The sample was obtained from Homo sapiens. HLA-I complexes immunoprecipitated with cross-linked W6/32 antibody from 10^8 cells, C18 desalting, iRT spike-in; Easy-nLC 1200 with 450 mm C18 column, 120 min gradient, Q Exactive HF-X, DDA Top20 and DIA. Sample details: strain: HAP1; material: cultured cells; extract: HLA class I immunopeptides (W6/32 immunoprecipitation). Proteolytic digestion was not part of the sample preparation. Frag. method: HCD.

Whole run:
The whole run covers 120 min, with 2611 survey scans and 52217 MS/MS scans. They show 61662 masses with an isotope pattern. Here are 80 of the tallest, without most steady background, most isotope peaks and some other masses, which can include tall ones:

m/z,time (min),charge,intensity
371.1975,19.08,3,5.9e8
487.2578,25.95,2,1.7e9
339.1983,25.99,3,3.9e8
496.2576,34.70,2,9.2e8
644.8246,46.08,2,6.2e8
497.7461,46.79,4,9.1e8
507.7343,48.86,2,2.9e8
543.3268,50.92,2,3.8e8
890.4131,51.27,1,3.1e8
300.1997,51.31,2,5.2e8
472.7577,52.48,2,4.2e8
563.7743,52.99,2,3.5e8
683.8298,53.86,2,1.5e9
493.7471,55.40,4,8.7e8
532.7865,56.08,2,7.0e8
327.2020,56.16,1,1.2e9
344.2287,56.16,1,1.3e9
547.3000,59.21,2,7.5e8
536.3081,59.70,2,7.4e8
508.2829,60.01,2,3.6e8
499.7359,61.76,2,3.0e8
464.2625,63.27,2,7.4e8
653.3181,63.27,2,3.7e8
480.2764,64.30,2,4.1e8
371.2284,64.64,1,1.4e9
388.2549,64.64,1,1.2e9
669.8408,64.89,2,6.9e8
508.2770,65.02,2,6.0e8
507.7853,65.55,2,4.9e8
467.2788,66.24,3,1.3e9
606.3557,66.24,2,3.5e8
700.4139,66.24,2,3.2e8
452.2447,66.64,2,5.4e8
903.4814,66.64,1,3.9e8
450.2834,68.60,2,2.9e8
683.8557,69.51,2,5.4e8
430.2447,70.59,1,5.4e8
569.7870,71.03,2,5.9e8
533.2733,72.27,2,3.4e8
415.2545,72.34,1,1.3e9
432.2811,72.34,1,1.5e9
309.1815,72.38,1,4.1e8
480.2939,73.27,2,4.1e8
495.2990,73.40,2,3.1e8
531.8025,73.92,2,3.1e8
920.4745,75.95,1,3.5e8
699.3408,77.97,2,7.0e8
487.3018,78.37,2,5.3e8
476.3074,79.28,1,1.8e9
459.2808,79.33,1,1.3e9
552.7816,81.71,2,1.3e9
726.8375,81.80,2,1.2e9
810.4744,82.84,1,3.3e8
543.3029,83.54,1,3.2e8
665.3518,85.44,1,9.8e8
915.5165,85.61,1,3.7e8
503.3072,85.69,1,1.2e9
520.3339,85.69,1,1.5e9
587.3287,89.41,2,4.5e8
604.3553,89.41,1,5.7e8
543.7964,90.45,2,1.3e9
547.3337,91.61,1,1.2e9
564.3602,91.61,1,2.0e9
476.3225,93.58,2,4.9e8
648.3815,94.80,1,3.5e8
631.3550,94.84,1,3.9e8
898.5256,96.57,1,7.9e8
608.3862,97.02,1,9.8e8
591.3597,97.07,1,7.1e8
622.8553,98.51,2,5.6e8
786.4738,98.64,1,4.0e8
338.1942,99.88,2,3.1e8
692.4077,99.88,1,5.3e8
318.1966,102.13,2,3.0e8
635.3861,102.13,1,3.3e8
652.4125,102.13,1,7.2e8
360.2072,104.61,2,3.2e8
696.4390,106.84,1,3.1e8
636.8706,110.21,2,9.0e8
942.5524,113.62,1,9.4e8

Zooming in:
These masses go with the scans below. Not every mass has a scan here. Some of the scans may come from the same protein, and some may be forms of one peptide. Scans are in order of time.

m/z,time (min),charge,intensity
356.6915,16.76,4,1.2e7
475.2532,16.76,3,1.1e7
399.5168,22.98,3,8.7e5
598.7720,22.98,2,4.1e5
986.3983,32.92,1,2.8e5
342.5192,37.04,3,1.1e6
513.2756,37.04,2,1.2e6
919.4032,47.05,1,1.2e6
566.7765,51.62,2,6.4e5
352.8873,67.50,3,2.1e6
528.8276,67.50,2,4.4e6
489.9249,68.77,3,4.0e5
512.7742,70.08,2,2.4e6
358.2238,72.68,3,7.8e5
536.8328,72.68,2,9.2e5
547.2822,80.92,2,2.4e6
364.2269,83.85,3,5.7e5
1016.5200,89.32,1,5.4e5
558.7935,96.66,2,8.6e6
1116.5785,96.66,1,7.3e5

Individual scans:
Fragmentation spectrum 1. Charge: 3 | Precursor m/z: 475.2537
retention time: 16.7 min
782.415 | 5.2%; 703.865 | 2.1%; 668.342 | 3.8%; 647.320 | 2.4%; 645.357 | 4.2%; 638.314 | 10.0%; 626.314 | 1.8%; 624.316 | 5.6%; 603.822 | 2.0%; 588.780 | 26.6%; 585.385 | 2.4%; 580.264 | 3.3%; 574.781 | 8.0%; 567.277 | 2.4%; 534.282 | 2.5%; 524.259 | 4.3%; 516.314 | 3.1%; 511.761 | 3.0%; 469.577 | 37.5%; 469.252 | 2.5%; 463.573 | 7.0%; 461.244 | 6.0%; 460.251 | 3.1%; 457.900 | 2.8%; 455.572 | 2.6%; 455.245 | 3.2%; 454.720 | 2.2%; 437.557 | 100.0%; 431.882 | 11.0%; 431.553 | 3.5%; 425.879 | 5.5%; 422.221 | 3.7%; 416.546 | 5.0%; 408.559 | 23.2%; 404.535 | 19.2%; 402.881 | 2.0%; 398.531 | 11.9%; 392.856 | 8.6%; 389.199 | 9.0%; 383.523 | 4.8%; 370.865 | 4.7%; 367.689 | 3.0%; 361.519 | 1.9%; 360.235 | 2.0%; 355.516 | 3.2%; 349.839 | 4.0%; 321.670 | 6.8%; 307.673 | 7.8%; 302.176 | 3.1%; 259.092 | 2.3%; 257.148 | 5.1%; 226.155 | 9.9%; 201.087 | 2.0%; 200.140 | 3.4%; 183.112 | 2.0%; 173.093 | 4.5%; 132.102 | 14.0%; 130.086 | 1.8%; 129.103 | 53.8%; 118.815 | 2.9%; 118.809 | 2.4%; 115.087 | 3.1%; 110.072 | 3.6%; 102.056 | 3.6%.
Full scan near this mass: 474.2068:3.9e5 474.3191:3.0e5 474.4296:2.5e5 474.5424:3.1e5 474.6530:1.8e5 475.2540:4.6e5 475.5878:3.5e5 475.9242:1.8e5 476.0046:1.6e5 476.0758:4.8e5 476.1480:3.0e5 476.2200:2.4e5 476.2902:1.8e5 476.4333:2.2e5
Identified fragments: 132.10 y1+ +L; 516.31 y4+ +REV; 645.36 y5+ +E; 782.42 y6+ +H; 534.28 y8++ +RE; 408.56 y9+++ +R; 201.09 b2+ +AE; 257.15 b4++ +RR; 321.67 b5++ +E; 454.72 b7++ +HE; 603.82 y9-NH3++; 668.34 y10-NH3++; 624.32 b5-H2O+; 524.26 b8-NH3++; 588.78 b9-NH3++; 638.31 b10-NH3++; 173.09 a2+; 469.25 precursor-H2O+++; 469.58 precursor-NH3+++; 102.06 E immonium; 110.07 H immonium
Candidates: {"AERREHEREVL": "99%"}
Source protein: Stathmin-3 (STMN3, Q9NZ72)

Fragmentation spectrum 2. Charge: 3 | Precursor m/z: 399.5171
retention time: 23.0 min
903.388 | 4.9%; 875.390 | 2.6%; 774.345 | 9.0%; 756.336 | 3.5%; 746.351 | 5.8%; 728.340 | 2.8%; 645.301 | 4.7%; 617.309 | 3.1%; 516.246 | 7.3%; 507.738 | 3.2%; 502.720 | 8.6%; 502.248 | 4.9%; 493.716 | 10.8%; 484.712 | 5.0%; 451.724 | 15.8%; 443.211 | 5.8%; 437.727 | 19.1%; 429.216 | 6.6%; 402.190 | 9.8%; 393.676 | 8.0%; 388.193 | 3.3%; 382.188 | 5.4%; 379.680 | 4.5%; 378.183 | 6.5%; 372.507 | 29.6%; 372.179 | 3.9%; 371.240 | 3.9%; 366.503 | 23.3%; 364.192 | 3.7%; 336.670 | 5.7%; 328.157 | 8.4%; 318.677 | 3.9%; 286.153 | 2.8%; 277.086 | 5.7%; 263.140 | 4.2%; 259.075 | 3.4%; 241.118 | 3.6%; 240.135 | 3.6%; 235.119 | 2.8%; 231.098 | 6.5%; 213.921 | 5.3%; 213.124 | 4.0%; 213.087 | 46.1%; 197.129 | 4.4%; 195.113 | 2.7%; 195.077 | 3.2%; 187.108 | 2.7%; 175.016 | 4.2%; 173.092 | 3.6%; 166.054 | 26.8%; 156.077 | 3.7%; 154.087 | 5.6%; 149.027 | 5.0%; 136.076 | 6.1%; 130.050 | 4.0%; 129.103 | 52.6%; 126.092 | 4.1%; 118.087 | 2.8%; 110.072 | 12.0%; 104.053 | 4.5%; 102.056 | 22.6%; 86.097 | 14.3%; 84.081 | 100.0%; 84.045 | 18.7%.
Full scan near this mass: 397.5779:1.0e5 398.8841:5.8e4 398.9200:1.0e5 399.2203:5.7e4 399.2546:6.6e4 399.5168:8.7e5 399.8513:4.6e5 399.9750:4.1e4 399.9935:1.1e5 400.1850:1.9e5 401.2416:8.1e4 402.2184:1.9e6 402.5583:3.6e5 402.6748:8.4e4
Identified fragments: 166.05 y1+ +M[Oxidation]; 336.67 b5++; 402.19 b6++ +M; 451.72 b7++ +V; 516.25 b8++ +E; 231.10 y2-CH4SO+; 277.09 y2-H2O+; 617.31 y5-CH4SO+; 746.35 y6-CH4SO+; 875.39 y7-CH4SO+; 240.14 b2-H2O+; 241.12 b2-NH3+; 328.16 b5-NH3++; 393.68 b6-NH3++; 443.21 b7-NH3++; 378.18 precursor-CH4SO+++; 84.05 E-H2O immonium; 84.08 K-NH3 immonium; 102.06 E immonium; 104.05 M immonium
Candidates: {"KEEERMVEM[Oxidation]": "99%"}
Source protein: Kinetochore protein Spc25 (SPC25, Q9HBM1)

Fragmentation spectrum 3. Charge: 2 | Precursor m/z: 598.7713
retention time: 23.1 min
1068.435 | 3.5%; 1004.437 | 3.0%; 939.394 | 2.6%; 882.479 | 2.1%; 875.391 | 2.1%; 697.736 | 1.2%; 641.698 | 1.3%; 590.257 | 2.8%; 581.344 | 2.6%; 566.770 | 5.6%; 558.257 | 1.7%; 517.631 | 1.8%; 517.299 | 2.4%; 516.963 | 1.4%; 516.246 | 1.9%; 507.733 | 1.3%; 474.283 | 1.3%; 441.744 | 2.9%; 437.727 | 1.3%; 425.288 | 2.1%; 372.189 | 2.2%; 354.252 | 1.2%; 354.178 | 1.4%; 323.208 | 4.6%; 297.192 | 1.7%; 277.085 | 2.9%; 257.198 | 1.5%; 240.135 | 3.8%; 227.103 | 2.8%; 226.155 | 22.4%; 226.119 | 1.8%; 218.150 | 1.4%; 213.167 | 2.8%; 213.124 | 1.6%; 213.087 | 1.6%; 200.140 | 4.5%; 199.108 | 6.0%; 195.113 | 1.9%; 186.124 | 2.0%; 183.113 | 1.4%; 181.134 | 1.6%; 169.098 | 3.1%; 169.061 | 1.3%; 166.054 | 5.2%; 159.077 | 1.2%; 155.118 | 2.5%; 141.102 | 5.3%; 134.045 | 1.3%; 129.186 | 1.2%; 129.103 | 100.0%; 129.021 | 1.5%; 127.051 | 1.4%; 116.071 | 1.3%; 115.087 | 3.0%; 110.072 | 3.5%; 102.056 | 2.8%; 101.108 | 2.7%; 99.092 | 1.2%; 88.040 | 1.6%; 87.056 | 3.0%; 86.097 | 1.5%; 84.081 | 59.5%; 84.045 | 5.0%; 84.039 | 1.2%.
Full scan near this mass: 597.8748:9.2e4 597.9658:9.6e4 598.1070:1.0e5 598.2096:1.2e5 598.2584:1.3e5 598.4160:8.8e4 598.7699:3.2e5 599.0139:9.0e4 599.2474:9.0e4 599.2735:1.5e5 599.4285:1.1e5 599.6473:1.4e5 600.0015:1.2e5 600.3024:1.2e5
Identified fragments: 166.05 y1+ +M[Oxidation]; 939.39 y7+; 1068.44 y8+ +E; 516.25 b8++; 277.09 y2-H2O+; 875.39 y7-CH4SO+; 1004.44 y8-CH4SO+; 240.14 b2-H2O+; 507.73 b8-NH3++; 101.11 a1+; 566.77 precursor-CH4SO++; 590.26 precursor-NH3++; 84.05 E-H2O immonium; 84.08 K-NH3 immonium; 102.06 E immonium
Candidates: {"KEEERMVEM[Oxidation]": "90%"}
Source protein: Kinetochore protein Spc25 (SPC25, Q9HBM1)

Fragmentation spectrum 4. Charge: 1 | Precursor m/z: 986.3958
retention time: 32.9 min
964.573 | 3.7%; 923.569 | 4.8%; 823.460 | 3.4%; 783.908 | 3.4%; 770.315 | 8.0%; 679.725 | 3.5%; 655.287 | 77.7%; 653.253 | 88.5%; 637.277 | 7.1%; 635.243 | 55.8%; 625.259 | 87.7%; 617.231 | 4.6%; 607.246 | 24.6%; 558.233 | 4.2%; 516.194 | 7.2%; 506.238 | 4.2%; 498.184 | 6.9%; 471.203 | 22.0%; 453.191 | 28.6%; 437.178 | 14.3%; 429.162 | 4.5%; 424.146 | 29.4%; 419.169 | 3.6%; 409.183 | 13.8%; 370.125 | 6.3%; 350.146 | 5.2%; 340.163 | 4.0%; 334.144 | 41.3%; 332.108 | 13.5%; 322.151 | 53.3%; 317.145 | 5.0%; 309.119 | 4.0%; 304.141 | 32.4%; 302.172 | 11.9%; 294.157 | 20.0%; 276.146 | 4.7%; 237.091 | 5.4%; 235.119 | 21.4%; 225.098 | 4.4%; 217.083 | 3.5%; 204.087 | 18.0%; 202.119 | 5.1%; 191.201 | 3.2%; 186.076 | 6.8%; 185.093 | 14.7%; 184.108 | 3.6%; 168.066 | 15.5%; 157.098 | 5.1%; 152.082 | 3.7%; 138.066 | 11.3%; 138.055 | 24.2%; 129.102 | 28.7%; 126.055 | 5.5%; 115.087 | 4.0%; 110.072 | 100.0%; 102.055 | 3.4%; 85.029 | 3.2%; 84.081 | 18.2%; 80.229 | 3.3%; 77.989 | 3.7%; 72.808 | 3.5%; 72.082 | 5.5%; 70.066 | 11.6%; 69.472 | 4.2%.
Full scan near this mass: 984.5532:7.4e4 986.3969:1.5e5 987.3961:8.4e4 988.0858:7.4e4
Identified fragments: 237.09 y2+ +SM; 334.14 y3+ +P; 471.20 y4+ +H; 558.23 y5+ +S; 655.29 y6+ +P; 770.32 y7+ +D; 217.08 b2+ +SE; 332.11 b3+ +D; 429.16 b4+ +P; 516.19 b5+ +S; 653.25 b6+ +H; 453.19 y4-H2O+; 637.28 y6-H2O+; 498.18 b5-H2O+; 635.24 b6-H2O+; 625.26 a6+; 157.10 internal-PS-CO; 185.09 internal-PS; 225.10 internal-SH; 235.12 internal-HP; 304.14 internal-PSH-H2O; 322.15 internal-PSH; 409.18 internal-SHPS; 437.18 internal-DPSH; 506.24 internal-PSHPS; 70.07 P immonium; 102.06 E immonium; 110.07 H immonium
Candidates: {"SEDPSHPSM": "99%"}
Source protein: Chromodomain-helicase-DNA-binding protein 4 (CHD4, Q14839)

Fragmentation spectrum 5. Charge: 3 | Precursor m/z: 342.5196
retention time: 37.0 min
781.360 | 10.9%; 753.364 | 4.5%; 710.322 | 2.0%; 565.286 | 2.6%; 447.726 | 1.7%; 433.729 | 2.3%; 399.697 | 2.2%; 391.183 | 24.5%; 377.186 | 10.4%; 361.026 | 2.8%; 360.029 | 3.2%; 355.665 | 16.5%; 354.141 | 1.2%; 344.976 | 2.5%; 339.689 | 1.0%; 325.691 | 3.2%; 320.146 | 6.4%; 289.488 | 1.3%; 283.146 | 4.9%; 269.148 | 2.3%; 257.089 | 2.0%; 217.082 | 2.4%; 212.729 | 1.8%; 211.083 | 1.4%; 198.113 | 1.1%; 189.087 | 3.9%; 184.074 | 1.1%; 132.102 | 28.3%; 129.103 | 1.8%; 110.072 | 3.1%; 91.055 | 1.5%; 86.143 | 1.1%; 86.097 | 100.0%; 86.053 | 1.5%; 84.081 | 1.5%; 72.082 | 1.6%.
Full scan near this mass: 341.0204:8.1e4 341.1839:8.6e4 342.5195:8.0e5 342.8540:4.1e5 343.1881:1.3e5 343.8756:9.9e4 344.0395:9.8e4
Identified fragments: 132.10 y1+ +L; 217.08 b2+ +SE; 354.14 b3+ +H; 320.15 b5++ +ER; 710.32 b6+ +A; 355.67 b6++; 781.36 b7+ +A; 391.18 b7++; 447.73 b8++ +I; 189.09 a2+; 753.36 a7+; 86.10 L/I immonium; 110.07 H immonium
Candidates: {"SEHERAAIL": "99%"}
Source protein: GATOR1 complex protein NPRL3 (NPRL3, Q12980)

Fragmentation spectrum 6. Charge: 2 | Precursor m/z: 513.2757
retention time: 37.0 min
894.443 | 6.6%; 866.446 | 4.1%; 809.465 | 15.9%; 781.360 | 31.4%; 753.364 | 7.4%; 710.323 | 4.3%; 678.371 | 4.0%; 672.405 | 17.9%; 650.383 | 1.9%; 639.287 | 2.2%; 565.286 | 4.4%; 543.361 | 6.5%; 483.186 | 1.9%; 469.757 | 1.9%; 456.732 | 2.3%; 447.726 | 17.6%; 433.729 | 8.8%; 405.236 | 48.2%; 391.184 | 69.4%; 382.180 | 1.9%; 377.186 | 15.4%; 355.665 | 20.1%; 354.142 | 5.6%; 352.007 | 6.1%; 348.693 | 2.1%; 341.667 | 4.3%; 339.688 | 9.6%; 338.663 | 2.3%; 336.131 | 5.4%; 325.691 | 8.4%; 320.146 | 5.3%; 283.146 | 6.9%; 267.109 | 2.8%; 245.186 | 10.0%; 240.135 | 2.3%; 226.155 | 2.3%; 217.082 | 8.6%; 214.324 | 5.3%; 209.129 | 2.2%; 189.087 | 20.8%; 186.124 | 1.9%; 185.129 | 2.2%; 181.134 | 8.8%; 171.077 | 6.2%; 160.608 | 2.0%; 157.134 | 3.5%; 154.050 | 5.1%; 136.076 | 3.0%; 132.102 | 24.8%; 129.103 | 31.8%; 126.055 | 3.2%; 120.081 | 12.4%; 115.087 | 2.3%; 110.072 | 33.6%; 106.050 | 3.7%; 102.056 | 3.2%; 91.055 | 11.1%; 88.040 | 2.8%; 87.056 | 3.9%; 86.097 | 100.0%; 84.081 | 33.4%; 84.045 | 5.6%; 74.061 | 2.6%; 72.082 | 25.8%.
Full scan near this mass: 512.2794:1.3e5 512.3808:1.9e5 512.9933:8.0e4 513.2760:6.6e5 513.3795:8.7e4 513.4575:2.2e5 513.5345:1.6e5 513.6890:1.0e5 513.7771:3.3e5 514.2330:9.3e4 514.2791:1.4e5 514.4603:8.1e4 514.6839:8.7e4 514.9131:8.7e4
Same neutral mass as scan 5, at another charge and at about the same time. Shared peaks include scan 5's b3+, b5++, b6+, b6++, b7+, b7++, b8++ and y1+.
Identified fragments: 132.10 y1+ +L; 245.19 y2+ +I; 543.36 y5+ +RAA; 672.41 y6+ +E; 809.47 y7+ +H; 405.24 y7++; 469.76 y8++ +E; 217.08 b2+ +SE; 354.14 b3+ +H; 483.19 b4+ +E; 639.29 b5+ +R; 320.15 b5++; 710.32 b6+ +A; 355.67 b6++; 781.36 b7+ +A; 391.18 b7++; 894.44 b8+ +I; 447.73 b8++; 336.13 b3-H2O+; 382.18 b7-H2O++; 189.09 a2+; 753.36 a7+; 866.45 a8+; 157.13 internal-AI-CO; 185.13 internal-AI; 267.11 internal-EH; 84.05 E-H2O immonium; 86.10 L/I immonium; 102.06 E immonium; 110.07 H immonium
Candidates: {"SEHERAAIL": "99%"}
Source protein: GATOR1 complex protein NPRL3 (NPRL3, Q12980)

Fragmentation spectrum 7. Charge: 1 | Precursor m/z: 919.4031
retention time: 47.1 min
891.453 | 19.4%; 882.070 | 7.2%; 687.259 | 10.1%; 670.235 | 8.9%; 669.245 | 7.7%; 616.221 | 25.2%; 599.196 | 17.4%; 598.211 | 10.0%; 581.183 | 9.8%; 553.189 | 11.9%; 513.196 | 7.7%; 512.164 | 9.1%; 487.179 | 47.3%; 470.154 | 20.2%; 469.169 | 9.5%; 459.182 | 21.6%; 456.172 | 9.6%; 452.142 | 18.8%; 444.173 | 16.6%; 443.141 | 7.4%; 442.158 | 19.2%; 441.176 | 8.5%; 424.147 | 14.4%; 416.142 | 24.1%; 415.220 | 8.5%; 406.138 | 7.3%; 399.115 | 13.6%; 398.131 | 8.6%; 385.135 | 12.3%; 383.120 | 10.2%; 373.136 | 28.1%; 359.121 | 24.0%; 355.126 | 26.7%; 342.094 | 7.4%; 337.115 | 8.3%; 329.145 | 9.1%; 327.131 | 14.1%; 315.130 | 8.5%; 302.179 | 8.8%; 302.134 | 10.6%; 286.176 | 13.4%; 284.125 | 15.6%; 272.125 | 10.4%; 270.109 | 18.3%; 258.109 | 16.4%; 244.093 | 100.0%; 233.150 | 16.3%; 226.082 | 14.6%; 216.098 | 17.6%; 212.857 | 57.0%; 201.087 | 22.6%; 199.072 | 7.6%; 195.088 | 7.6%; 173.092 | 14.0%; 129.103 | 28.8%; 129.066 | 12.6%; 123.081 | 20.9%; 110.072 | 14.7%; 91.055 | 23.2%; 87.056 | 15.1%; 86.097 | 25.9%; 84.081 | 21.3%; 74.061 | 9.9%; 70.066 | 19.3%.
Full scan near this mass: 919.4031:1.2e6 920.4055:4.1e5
Identified fragments: 233.15 y2+ +TL; 244.09 b2+ +NE; 359.12 b3+ +D; 416.14 b4+ +G; 487.18 b5+ +A; 616.22 b6+ +E; 687.26 b7+ +A; 286.18 y3-H2O+; 415.22 y4-H2O+; 398.13 b4-H2O+; 399.12 b4-NH3+; 469.17 b5-H2O+; 470.15 b5-NH3+; 598.21 b6-H2O+; 599.20 b6-NH3+; 669.25 b7-H2O+; 670.24 b7-NH3+; 87.06 a1+; 216.10 a2+; 459.18 a5+; 258.11 internal-GAE; 272.13 internal-AEA; 284.13 internal-EAT-H2O; 302.13 internal-EAT; 329.15 internal-GAEA; 373.14 internal-EDGA; 74.06 T immonium; 86.10 L/I immonium
Candidates: {"NEDGAEATL": "98%"}
Source protein: Structural maintenance of chromosomes protein 2 (SMC2, O95347)

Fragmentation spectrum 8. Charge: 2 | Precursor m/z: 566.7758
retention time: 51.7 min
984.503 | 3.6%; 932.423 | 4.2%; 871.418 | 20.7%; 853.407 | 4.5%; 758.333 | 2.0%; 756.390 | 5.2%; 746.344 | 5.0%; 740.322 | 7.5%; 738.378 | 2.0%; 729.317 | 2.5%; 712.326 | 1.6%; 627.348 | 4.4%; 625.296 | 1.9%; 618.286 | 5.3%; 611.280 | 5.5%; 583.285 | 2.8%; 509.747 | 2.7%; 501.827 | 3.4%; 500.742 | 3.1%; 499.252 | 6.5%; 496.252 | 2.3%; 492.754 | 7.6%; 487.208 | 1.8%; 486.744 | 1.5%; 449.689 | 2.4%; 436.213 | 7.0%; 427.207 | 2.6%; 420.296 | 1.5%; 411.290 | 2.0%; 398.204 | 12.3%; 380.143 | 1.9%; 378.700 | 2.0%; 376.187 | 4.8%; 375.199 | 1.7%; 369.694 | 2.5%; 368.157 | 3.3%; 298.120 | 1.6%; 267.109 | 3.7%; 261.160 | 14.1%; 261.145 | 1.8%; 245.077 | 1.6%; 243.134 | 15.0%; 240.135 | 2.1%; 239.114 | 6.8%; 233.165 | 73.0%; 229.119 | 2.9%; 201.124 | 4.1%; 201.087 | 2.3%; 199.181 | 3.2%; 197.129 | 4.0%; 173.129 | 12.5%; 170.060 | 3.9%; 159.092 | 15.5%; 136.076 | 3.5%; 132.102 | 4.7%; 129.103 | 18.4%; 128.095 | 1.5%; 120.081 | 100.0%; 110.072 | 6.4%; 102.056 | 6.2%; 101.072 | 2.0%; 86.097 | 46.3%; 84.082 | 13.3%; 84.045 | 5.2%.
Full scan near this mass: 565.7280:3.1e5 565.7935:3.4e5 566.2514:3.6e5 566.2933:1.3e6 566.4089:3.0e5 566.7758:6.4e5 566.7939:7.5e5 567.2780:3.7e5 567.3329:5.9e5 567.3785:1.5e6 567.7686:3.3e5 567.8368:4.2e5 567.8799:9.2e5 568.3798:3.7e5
Identified fragments: 375.20 y3+ +ERA; 618.29 y5+ +NE; 746.34 y6+ +Q; 932.42 y7+ +W; 201.12 b2+ +SL; 729.32 y6-NH3+; 173.13 a2+; 84.05 E-H2O immonium; 86.10 L/I immonium; 101.07 Q immonium; 102.06 E immonium; 159.09 W immonium
Candidates: {"SLWQNEERA": "98%"}
Source protein: Chromodomain-helicase-DNA-binding protein 4 (CHD4, Q14839)
Apparently also in the isolation window: FLDEKTHEL, charge 2, m/z 566.29; its peaks: 132.10 y1+; 261.15 y2+; 261.16 b2+; 376.19 b3+; 398.20 y3+; 499.25 y4+; 627.35 y5+; 756.39 y6+; 871.42 y7+; 984.50 y8+

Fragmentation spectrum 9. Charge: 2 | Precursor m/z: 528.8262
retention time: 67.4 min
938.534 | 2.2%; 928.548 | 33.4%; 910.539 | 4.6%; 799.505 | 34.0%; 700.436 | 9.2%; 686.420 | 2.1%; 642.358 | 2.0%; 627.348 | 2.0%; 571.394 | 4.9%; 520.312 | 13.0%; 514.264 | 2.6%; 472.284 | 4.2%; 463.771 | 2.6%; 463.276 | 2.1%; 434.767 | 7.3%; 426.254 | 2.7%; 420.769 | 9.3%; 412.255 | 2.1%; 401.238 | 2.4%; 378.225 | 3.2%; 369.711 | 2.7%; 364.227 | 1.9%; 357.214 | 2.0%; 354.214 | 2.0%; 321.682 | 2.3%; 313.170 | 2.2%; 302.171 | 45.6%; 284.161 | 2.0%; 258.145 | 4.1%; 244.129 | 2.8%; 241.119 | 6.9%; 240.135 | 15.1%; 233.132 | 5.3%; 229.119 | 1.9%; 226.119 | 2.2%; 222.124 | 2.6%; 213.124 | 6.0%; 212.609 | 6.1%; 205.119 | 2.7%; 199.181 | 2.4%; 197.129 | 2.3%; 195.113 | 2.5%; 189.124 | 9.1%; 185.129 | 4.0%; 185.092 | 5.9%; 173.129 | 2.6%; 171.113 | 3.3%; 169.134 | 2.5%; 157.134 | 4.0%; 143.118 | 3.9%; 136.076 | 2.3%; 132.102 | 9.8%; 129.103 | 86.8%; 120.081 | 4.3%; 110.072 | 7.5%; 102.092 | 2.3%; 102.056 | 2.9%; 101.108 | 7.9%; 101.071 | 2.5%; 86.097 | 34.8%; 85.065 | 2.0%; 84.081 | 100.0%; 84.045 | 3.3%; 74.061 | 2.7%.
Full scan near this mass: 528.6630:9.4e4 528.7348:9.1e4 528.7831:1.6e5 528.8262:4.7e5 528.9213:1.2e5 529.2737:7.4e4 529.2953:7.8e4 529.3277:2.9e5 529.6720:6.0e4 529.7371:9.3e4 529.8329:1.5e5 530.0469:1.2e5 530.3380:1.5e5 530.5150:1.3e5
Identified fragments: 132.10 y1+ +L; 189.12 y2+ +G; 571.39 y5+ +RIL; 700.44 y6+ +E; 799.51 y7+ +V; 928.55 y8+ +E; 258.15 b2+ +KE; 357.21 b3+ +V; 642.36 b5+ +ER; 321.68 b5++; 378.23 b6++ +I; 434.77 b7++ +L; 463.28 b8++ +G; 171.11 y2-H2O+; 910.54 y8-H2O+; 240.14 b2-H2O+; 241.12 b2-NH3+; 313.17 b5-NH3++; 369.71 b6-NH3++; 426.25 b7-NH3++; 101.11 a1+; 520.31 precursor-NH3++; 514.26 internal-EVER; 84.05 E-H2O immonium; 84.08 K-NH3 immonium; 86.10 L/I immonium; 102.06 E immonium
Candidates: {"KEVERILGL": "99%"}
Source protein: Non-structural maintenance of chromosomes element 4 homolog A (NSMCE4A, Q9NXX6)

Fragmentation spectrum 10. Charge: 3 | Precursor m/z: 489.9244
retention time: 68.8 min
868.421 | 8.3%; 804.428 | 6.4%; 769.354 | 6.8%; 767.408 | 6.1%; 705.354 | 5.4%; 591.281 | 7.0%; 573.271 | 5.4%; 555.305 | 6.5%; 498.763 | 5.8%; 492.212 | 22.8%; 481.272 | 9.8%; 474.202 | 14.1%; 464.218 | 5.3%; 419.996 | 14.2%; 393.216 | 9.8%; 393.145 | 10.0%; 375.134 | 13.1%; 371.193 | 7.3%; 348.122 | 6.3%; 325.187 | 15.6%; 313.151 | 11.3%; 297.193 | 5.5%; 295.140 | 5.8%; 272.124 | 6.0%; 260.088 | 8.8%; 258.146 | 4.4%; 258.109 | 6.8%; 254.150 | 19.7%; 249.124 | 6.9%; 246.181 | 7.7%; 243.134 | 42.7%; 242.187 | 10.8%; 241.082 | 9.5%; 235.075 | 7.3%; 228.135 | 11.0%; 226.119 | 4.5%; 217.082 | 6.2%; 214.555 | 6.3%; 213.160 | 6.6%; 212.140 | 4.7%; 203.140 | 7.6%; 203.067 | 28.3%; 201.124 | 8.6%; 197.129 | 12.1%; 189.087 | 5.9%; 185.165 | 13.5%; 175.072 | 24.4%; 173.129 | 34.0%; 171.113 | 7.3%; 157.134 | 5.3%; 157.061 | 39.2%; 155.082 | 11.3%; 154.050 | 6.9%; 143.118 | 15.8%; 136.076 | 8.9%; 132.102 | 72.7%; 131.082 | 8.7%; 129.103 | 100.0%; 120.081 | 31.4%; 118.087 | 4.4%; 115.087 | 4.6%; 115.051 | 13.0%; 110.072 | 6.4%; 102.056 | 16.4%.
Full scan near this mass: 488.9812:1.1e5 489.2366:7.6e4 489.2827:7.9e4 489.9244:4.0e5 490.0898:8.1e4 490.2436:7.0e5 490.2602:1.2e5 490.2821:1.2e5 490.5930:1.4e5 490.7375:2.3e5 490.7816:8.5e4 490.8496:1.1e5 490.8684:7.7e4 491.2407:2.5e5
Identified fragments: 118.09 y1+ +V; 246.18 y2+ +K; 393.22 y3+ +M[Oxidation]; 769.35 y6+ +FND; 868.42 y7+ +V; 498.76 y8++ +K; 555.31 y9++ +I; 203.07 b2+ +SD; 260.09 b3+ +G; 705.35 y6-CH4SO+; 804.43 y7-CH4SO+; 175.07 a2+; 120.08 F immonium
Candidates: {"SDGVIKVFNDM[Oxidation]KV": "99%"}
Source protein: Cofilin-1 (CFL1, P23528)

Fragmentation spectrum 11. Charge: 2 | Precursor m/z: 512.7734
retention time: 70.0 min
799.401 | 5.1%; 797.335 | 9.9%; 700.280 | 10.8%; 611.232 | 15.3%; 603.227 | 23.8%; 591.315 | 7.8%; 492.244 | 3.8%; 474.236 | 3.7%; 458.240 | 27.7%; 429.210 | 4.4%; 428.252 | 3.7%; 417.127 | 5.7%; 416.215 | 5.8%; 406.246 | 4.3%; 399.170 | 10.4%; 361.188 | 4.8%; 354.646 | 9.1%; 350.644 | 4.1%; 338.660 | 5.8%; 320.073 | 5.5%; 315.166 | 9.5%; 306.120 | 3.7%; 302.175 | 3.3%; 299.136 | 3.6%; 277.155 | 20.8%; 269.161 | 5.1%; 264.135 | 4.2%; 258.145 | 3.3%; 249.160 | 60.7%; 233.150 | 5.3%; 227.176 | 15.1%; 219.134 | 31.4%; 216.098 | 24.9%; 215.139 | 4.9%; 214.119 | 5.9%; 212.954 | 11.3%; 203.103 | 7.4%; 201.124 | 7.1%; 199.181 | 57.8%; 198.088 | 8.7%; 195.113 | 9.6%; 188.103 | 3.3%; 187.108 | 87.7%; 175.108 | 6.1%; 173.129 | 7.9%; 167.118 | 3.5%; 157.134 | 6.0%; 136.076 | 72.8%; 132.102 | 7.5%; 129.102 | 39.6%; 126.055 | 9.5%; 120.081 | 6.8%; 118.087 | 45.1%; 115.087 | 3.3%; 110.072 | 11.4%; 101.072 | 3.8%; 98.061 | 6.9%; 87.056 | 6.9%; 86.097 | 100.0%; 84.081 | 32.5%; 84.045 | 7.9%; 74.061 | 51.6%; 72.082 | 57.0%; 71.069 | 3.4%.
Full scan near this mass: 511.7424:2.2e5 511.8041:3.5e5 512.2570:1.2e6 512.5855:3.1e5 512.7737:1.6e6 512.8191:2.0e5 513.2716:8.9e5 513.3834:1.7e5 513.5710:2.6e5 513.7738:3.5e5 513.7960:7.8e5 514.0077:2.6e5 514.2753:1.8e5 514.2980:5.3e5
Identified fragments: 118.09 y1+ +V; 219.13 y2+ +T; 277.16 b2+ +YL; 492.24 b4+ +TN; 591.32 b5+ +V; 201.12 y2-H2O+; 302.18 y3-H2O+; 416.22 y4-H2O+; 474.24 b4-H2O+; 249.16 a2+; 315.17 internal-TNV; 428.25 internal-LTNV; 429.21 internal-TNVN; 72.08 V immonium; 74.06 T immonium; 86.10 L/I immonium; 87.06 N immonium; 136.08 Y immonium
Candidates: {"YLTNVNTTV": "90%"}
Source protein: Cohesin subunit SA-2 (STAG2, Q8N3U4)

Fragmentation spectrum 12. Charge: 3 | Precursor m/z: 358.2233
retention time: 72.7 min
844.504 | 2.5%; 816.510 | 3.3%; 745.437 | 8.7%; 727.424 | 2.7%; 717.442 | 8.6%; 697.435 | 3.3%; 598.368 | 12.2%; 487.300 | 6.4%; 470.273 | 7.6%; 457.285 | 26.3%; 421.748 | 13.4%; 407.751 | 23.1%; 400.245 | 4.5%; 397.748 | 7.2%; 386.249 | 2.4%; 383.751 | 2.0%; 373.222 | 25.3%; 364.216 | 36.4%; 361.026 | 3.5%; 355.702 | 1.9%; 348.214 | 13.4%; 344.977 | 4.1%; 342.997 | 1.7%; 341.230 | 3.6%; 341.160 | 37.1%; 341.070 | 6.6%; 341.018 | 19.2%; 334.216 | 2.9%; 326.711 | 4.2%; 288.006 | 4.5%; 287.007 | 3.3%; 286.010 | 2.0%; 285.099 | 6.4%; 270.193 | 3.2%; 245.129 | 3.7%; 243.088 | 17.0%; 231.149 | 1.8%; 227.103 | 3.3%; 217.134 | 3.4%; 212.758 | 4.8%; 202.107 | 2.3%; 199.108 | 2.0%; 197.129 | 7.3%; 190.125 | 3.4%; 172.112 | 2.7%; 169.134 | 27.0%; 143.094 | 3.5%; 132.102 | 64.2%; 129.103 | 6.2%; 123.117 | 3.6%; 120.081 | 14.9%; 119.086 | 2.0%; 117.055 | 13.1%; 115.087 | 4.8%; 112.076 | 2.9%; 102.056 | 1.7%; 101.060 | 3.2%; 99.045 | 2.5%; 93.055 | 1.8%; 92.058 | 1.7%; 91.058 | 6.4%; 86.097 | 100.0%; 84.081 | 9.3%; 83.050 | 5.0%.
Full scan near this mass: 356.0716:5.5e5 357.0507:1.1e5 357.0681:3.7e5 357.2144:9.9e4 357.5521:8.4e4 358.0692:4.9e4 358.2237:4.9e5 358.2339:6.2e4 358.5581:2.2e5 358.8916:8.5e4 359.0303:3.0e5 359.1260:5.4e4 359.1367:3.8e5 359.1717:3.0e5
Identified fragments: 132.10 y1+ +I; 270.19 b2+ +RL; 341.23 b3+ +A; 470.27 b4+ +E; 598.37 b5+ +K; 745.44 b6+ +F; 373.22 b6++; 421.75 b7++ +P; 457.29 y4-H2O+; 727.42 b6-H2O+; 364.22 b6-H2O++; 717.44 a6+; 169.13 internal-PV-CO; 197.13 internal-PV; 217.13 internal-FP-CO; 245.13 internal-FP; 84.08 K-NH3 immonium; 86.10 L/I immonium; 102.06 E immonium; 120.08 F immonium
Candidates: {"RLAEKFPVI": "99%"}
Source protein: Sorting nexin-18 (SNX18, Q96RF0)

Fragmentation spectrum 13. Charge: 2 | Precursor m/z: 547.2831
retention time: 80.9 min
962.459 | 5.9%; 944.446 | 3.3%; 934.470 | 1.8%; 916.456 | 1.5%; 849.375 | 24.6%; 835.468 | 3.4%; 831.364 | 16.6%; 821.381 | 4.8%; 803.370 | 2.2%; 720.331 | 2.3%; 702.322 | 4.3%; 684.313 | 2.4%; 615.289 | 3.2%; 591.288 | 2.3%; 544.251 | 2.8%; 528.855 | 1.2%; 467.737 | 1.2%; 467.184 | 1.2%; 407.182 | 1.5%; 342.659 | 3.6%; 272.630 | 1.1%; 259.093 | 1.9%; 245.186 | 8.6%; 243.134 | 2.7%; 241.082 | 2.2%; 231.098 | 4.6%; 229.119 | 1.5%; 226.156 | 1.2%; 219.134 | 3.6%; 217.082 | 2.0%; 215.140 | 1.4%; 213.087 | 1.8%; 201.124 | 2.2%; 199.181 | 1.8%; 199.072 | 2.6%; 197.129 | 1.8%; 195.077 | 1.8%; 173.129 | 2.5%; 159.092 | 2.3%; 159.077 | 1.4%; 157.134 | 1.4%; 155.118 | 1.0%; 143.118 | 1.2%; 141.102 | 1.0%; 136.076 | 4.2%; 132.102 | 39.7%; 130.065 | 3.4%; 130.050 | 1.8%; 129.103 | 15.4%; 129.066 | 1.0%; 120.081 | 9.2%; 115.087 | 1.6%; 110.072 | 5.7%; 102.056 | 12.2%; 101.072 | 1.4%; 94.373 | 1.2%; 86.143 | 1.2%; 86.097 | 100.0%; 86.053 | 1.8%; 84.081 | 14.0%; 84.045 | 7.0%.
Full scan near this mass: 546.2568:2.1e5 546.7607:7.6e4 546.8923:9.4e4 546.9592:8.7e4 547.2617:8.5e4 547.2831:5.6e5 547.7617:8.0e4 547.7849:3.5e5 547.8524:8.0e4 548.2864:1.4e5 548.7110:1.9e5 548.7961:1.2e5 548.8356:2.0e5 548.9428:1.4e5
Identified fragments: 132.10 y1+ +L; 245.19 y2+ +L; 835.47 y7+; 259.09 b2+ +EE; 720.33 b6+; 849.38 b7+ +E; 962.46 b8+ +L; 241.08 b2-H2O+; 544.25 b4-H2O+; 272.63 b4-H2O++; 615.29 b5-H2O+; 702.32 b6-H2O+; 831.36 b7-H2O+; 944.45 b8-H2O+; 102.06 a1+; 231.10 a2+; 821.38 a7+; 934.47 a8+; 159.08 internal-AS; 199.07 internal-SE-H2O; 215.14 internal-EL-CO; 217.08 internal-SE; 243.13 internal-EL; 84.05 E-H2O immonium; 86.10 L/I immonium; 120.08 F immonium
Candidates: {"EEFRASELL": "99%"}
Source protein: RNA helicase aquarius (AQR, O60306)

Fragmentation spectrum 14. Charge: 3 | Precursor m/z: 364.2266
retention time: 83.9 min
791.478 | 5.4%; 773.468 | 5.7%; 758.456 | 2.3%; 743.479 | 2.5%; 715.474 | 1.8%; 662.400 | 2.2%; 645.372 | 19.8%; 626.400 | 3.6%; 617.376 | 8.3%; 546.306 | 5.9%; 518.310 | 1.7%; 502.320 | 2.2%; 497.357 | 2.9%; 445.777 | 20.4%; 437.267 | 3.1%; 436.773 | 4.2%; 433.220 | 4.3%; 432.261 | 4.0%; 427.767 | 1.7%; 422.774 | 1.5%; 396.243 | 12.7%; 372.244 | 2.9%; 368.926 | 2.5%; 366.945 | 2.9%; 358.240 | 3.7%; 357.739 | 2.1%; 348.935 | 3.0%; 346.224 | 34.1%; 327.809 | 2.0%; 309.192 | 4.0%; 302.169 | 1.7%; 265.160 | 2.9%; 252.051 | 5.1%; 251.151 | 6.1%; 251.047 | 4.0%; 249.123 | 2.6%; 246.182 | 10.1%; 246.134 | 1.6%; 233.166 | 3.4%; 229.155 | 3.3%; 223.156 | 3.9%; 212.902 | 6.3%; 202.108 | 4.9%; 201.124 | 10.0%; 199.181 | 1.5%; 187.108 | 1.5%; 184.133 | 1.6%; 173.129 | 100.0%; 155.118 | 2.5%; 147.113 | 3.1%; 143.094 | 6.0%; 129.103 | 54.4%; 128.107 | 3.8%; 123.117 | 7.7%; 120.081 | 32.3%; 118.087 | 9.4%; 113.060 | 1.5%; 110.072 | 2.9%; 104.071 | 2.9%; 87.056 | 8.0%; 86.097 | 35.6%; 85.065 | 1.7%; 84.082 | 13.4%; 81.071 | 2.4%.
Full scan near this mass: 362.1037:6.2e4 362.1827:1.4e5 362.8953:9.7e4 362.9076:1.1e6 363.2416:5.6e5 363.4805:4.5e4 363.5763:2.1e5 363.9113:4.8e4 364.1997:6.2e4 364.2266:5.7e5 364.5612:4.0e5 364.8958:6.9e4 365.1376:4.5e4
Identified fragments: 118.09 y1+ +V; 246.18 y2+ +K; 173.13 y3++ +V; 743.48 y6+ +ERL; 372.24 y6++; 445.78 y7++ +F; 502.32 y8++ +L; 201.12 b2+ +SL; 229.16 y2-NH3+; 436.77 y7-H2O++; 437.27 y7-NH3++; 433.22 internal-FER; 497.36 internal-RLVK; 546.31 internal-LFER; 84.08 K-NH3 immonium; 86.10 L/I immonium; 120.08 F immonium
Candidates: {"SLFERLVKV": "99%"}
Source protein: NFX1-type zinc finger-containing protein 1 (ZNFX1, Q9P2E3)

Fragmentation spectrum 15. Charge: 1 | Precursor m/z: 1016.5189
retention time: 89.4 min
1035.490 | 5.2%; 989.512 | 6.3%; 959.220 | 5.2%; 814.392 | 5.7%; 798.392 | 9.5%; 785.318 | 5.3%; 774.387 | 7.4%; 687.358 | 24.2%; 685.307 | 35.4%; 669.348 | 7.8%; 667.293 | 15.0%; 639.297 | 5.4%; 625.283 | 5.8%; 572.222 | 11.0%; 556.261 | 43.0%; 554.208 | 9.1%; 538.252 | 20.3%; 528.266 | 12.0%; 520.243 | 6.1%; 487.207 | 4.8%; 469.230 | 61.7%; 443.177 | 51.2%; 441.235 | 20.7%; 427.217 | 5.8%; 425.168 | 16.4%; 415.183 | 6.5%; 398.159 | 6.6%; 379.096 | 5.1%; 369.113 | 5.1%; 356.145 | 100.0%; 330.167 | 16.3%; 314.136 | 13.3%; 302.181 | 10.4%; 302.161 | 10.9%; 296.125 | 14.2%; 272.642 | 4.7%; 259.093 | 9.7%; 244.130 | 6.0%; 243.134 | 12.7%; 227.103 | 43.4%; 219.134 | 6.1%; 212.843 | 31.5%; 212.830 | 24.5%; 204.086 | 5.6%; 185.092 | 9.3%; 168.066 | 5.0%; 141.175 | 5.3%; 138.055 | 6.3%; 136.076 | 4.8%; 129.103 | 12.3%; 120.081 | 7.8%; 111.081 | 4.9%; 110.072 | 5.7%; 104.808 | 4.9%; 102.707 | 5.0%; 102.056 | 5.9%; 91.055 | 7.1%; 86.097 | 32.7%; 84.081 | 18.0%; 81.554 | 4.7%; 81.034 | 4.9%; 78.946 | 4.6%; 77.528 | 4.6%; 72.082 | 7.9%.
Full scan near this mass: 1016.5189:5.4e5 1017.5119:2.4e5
Identified fragments: 219.13 y2+ +SL; 687.36 y6+; 774.39 y7+ +S; 243.13 b2+ +IE; 330.17 b3+ +S; 427.22 b4+ +P; 556.26 b5+ +E; 685.31 b6+ +E; 798.39 b7+ +I; 669.35 y6-H2O+; 538.25 b5-H2O+; 667.29 b6-H2O+; 528.27 a5+; 296.13 internal-ESP-H2O; 314.14 internal-ESP; 356.15 internal-PEE; 443.18 internal-ESPE; 469.23 internal-PEEI; 86.10 L/I immonium; 102.06 E immonium
Candidates: {"IESPEEISL": "99%"}
Source protein: 5-formyltetrahydrofolate cyclo-ligase (MTHFS, P49914)

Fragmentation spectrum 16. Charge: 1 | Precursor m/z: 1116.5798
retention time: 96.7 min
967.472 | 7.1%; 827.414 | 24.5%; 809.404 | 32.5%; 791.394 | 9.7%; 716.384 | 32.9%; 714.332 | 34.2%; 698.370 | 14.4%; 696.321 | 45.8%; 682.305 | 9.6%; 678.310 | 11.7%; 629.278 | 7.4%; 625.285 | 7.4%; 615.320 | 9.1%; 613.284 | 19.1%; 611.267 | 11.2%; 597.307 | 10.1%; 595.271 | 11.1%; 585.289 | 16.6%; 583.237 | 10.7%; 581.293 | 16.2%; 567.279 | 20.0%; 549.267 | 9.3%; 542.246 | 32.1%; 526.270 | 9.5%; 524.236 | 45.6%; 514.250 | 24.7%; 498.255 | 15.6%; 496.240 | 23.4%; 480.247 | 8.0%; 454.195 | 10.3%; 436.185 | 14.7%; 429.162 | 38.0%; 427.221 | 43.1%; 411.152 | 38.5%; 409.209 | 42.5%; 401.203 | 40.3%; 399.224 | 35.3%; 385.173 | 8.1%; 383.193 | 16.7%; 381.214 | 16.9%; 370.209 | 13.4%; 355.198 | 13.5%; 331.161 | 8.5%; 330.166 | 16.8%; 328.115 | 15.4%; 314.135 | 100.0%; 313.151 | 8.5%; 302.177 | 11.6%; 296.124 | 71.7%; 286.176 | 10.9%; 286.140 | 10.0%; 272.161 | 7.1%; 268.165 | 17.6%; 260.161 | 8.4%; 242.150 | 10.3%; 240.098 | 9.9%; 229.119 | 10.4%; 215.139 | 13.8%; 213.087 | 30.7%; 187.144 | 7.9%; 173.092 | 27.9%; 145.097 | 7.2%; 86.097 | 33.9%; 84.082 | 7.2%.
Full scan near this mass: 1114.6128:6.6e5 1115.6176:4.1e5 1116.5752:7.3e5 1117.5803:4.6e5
Identified fragments: 716.38 y7+; 173.09 b2+ +AT; 286.18 b3+ +I; 401.20 b4+ +D; 498.26 b5+ +P; 613.28 b6+ +D; 714.33 b7+ +T; 827.41 b8+ +I; 272.16 y3-H2O+; 698.37 y7-H2O+; 480.25 b5-H2O+; 595.27 b6-H2O+; 696.32 b7-H2O+; 809.40 b8-H2O+; 967.47 b10-H2O+; 145.10 a2+; 585.29 a6+; 296.12 internal-PDT-H2O; 314.14 internal-PDT; 328.12 internal-DPD; 330.17 internal-TID; 427.22 internal-TIDP; 429.16 internal-DPDT; 514.25 internal-PDTIS; 86.10 L/I immonium
Candidates: {"ATIDPDTISAL": "99%"}
Source protein: Zinc finger protein 143 (ZNF143, P52747)

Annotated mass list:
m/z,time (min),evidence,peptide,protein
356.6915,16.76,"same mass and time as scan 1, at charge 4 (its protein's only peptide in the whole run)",AERREHEREVL,STMN3 (rests on one peptide)
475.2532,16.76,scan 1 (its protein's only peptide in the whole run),AERREHEREVL,STMN3 (rests on one peptide)
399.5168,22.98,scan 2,KEEERMVEM[Oxidation],SPC25
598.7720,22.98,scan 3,KEEERMVEM[Oxidation],SPC25
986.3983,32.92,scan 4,SEDPSHPSM,CHD4
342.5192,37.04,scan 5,SEHERAAIL,NPRL3
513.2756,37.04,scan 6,SEHERAAIL,NPRL3
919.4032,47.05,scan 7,NEDGAEATL,SMC2
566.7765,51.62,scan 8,SLWQNEERA,CHD4
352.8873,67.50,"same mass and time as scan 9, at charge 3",KEVERILGL,NSMCE4A
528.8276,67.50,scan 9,KEVERILGL,NSMCE4A
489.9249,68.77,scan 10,SDGVIKVFNDM[Oxidation]KV,CFL1
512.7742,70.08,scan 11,YLTNVNTTV,STAG2
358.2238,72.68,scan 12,RLAEKFPVI,SNX18
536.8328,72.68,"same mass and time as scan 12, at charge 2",RLAEKFPVI,SNX18
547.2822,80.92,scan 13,EEFRASELL,AQR
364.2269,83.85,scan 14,SLFERLVKV,ZNFX1
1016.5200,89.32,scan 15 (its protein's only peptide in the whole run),IESPEEISL,MTHFS (rests on one peptide)
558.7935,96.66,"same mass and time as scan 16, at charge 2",ATIDPDTISAL,ZNF143
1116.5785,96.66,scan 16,ATIDPDTISAL,ZNF143

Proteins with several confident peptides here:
- Scans 4 and 8: 2 peptides of Chromodomain-helicase-DNA-binding protein 4 (CHD4, Q14839). These scans cover residues 1710-1718 and 1808-1816 of its 1912 residues.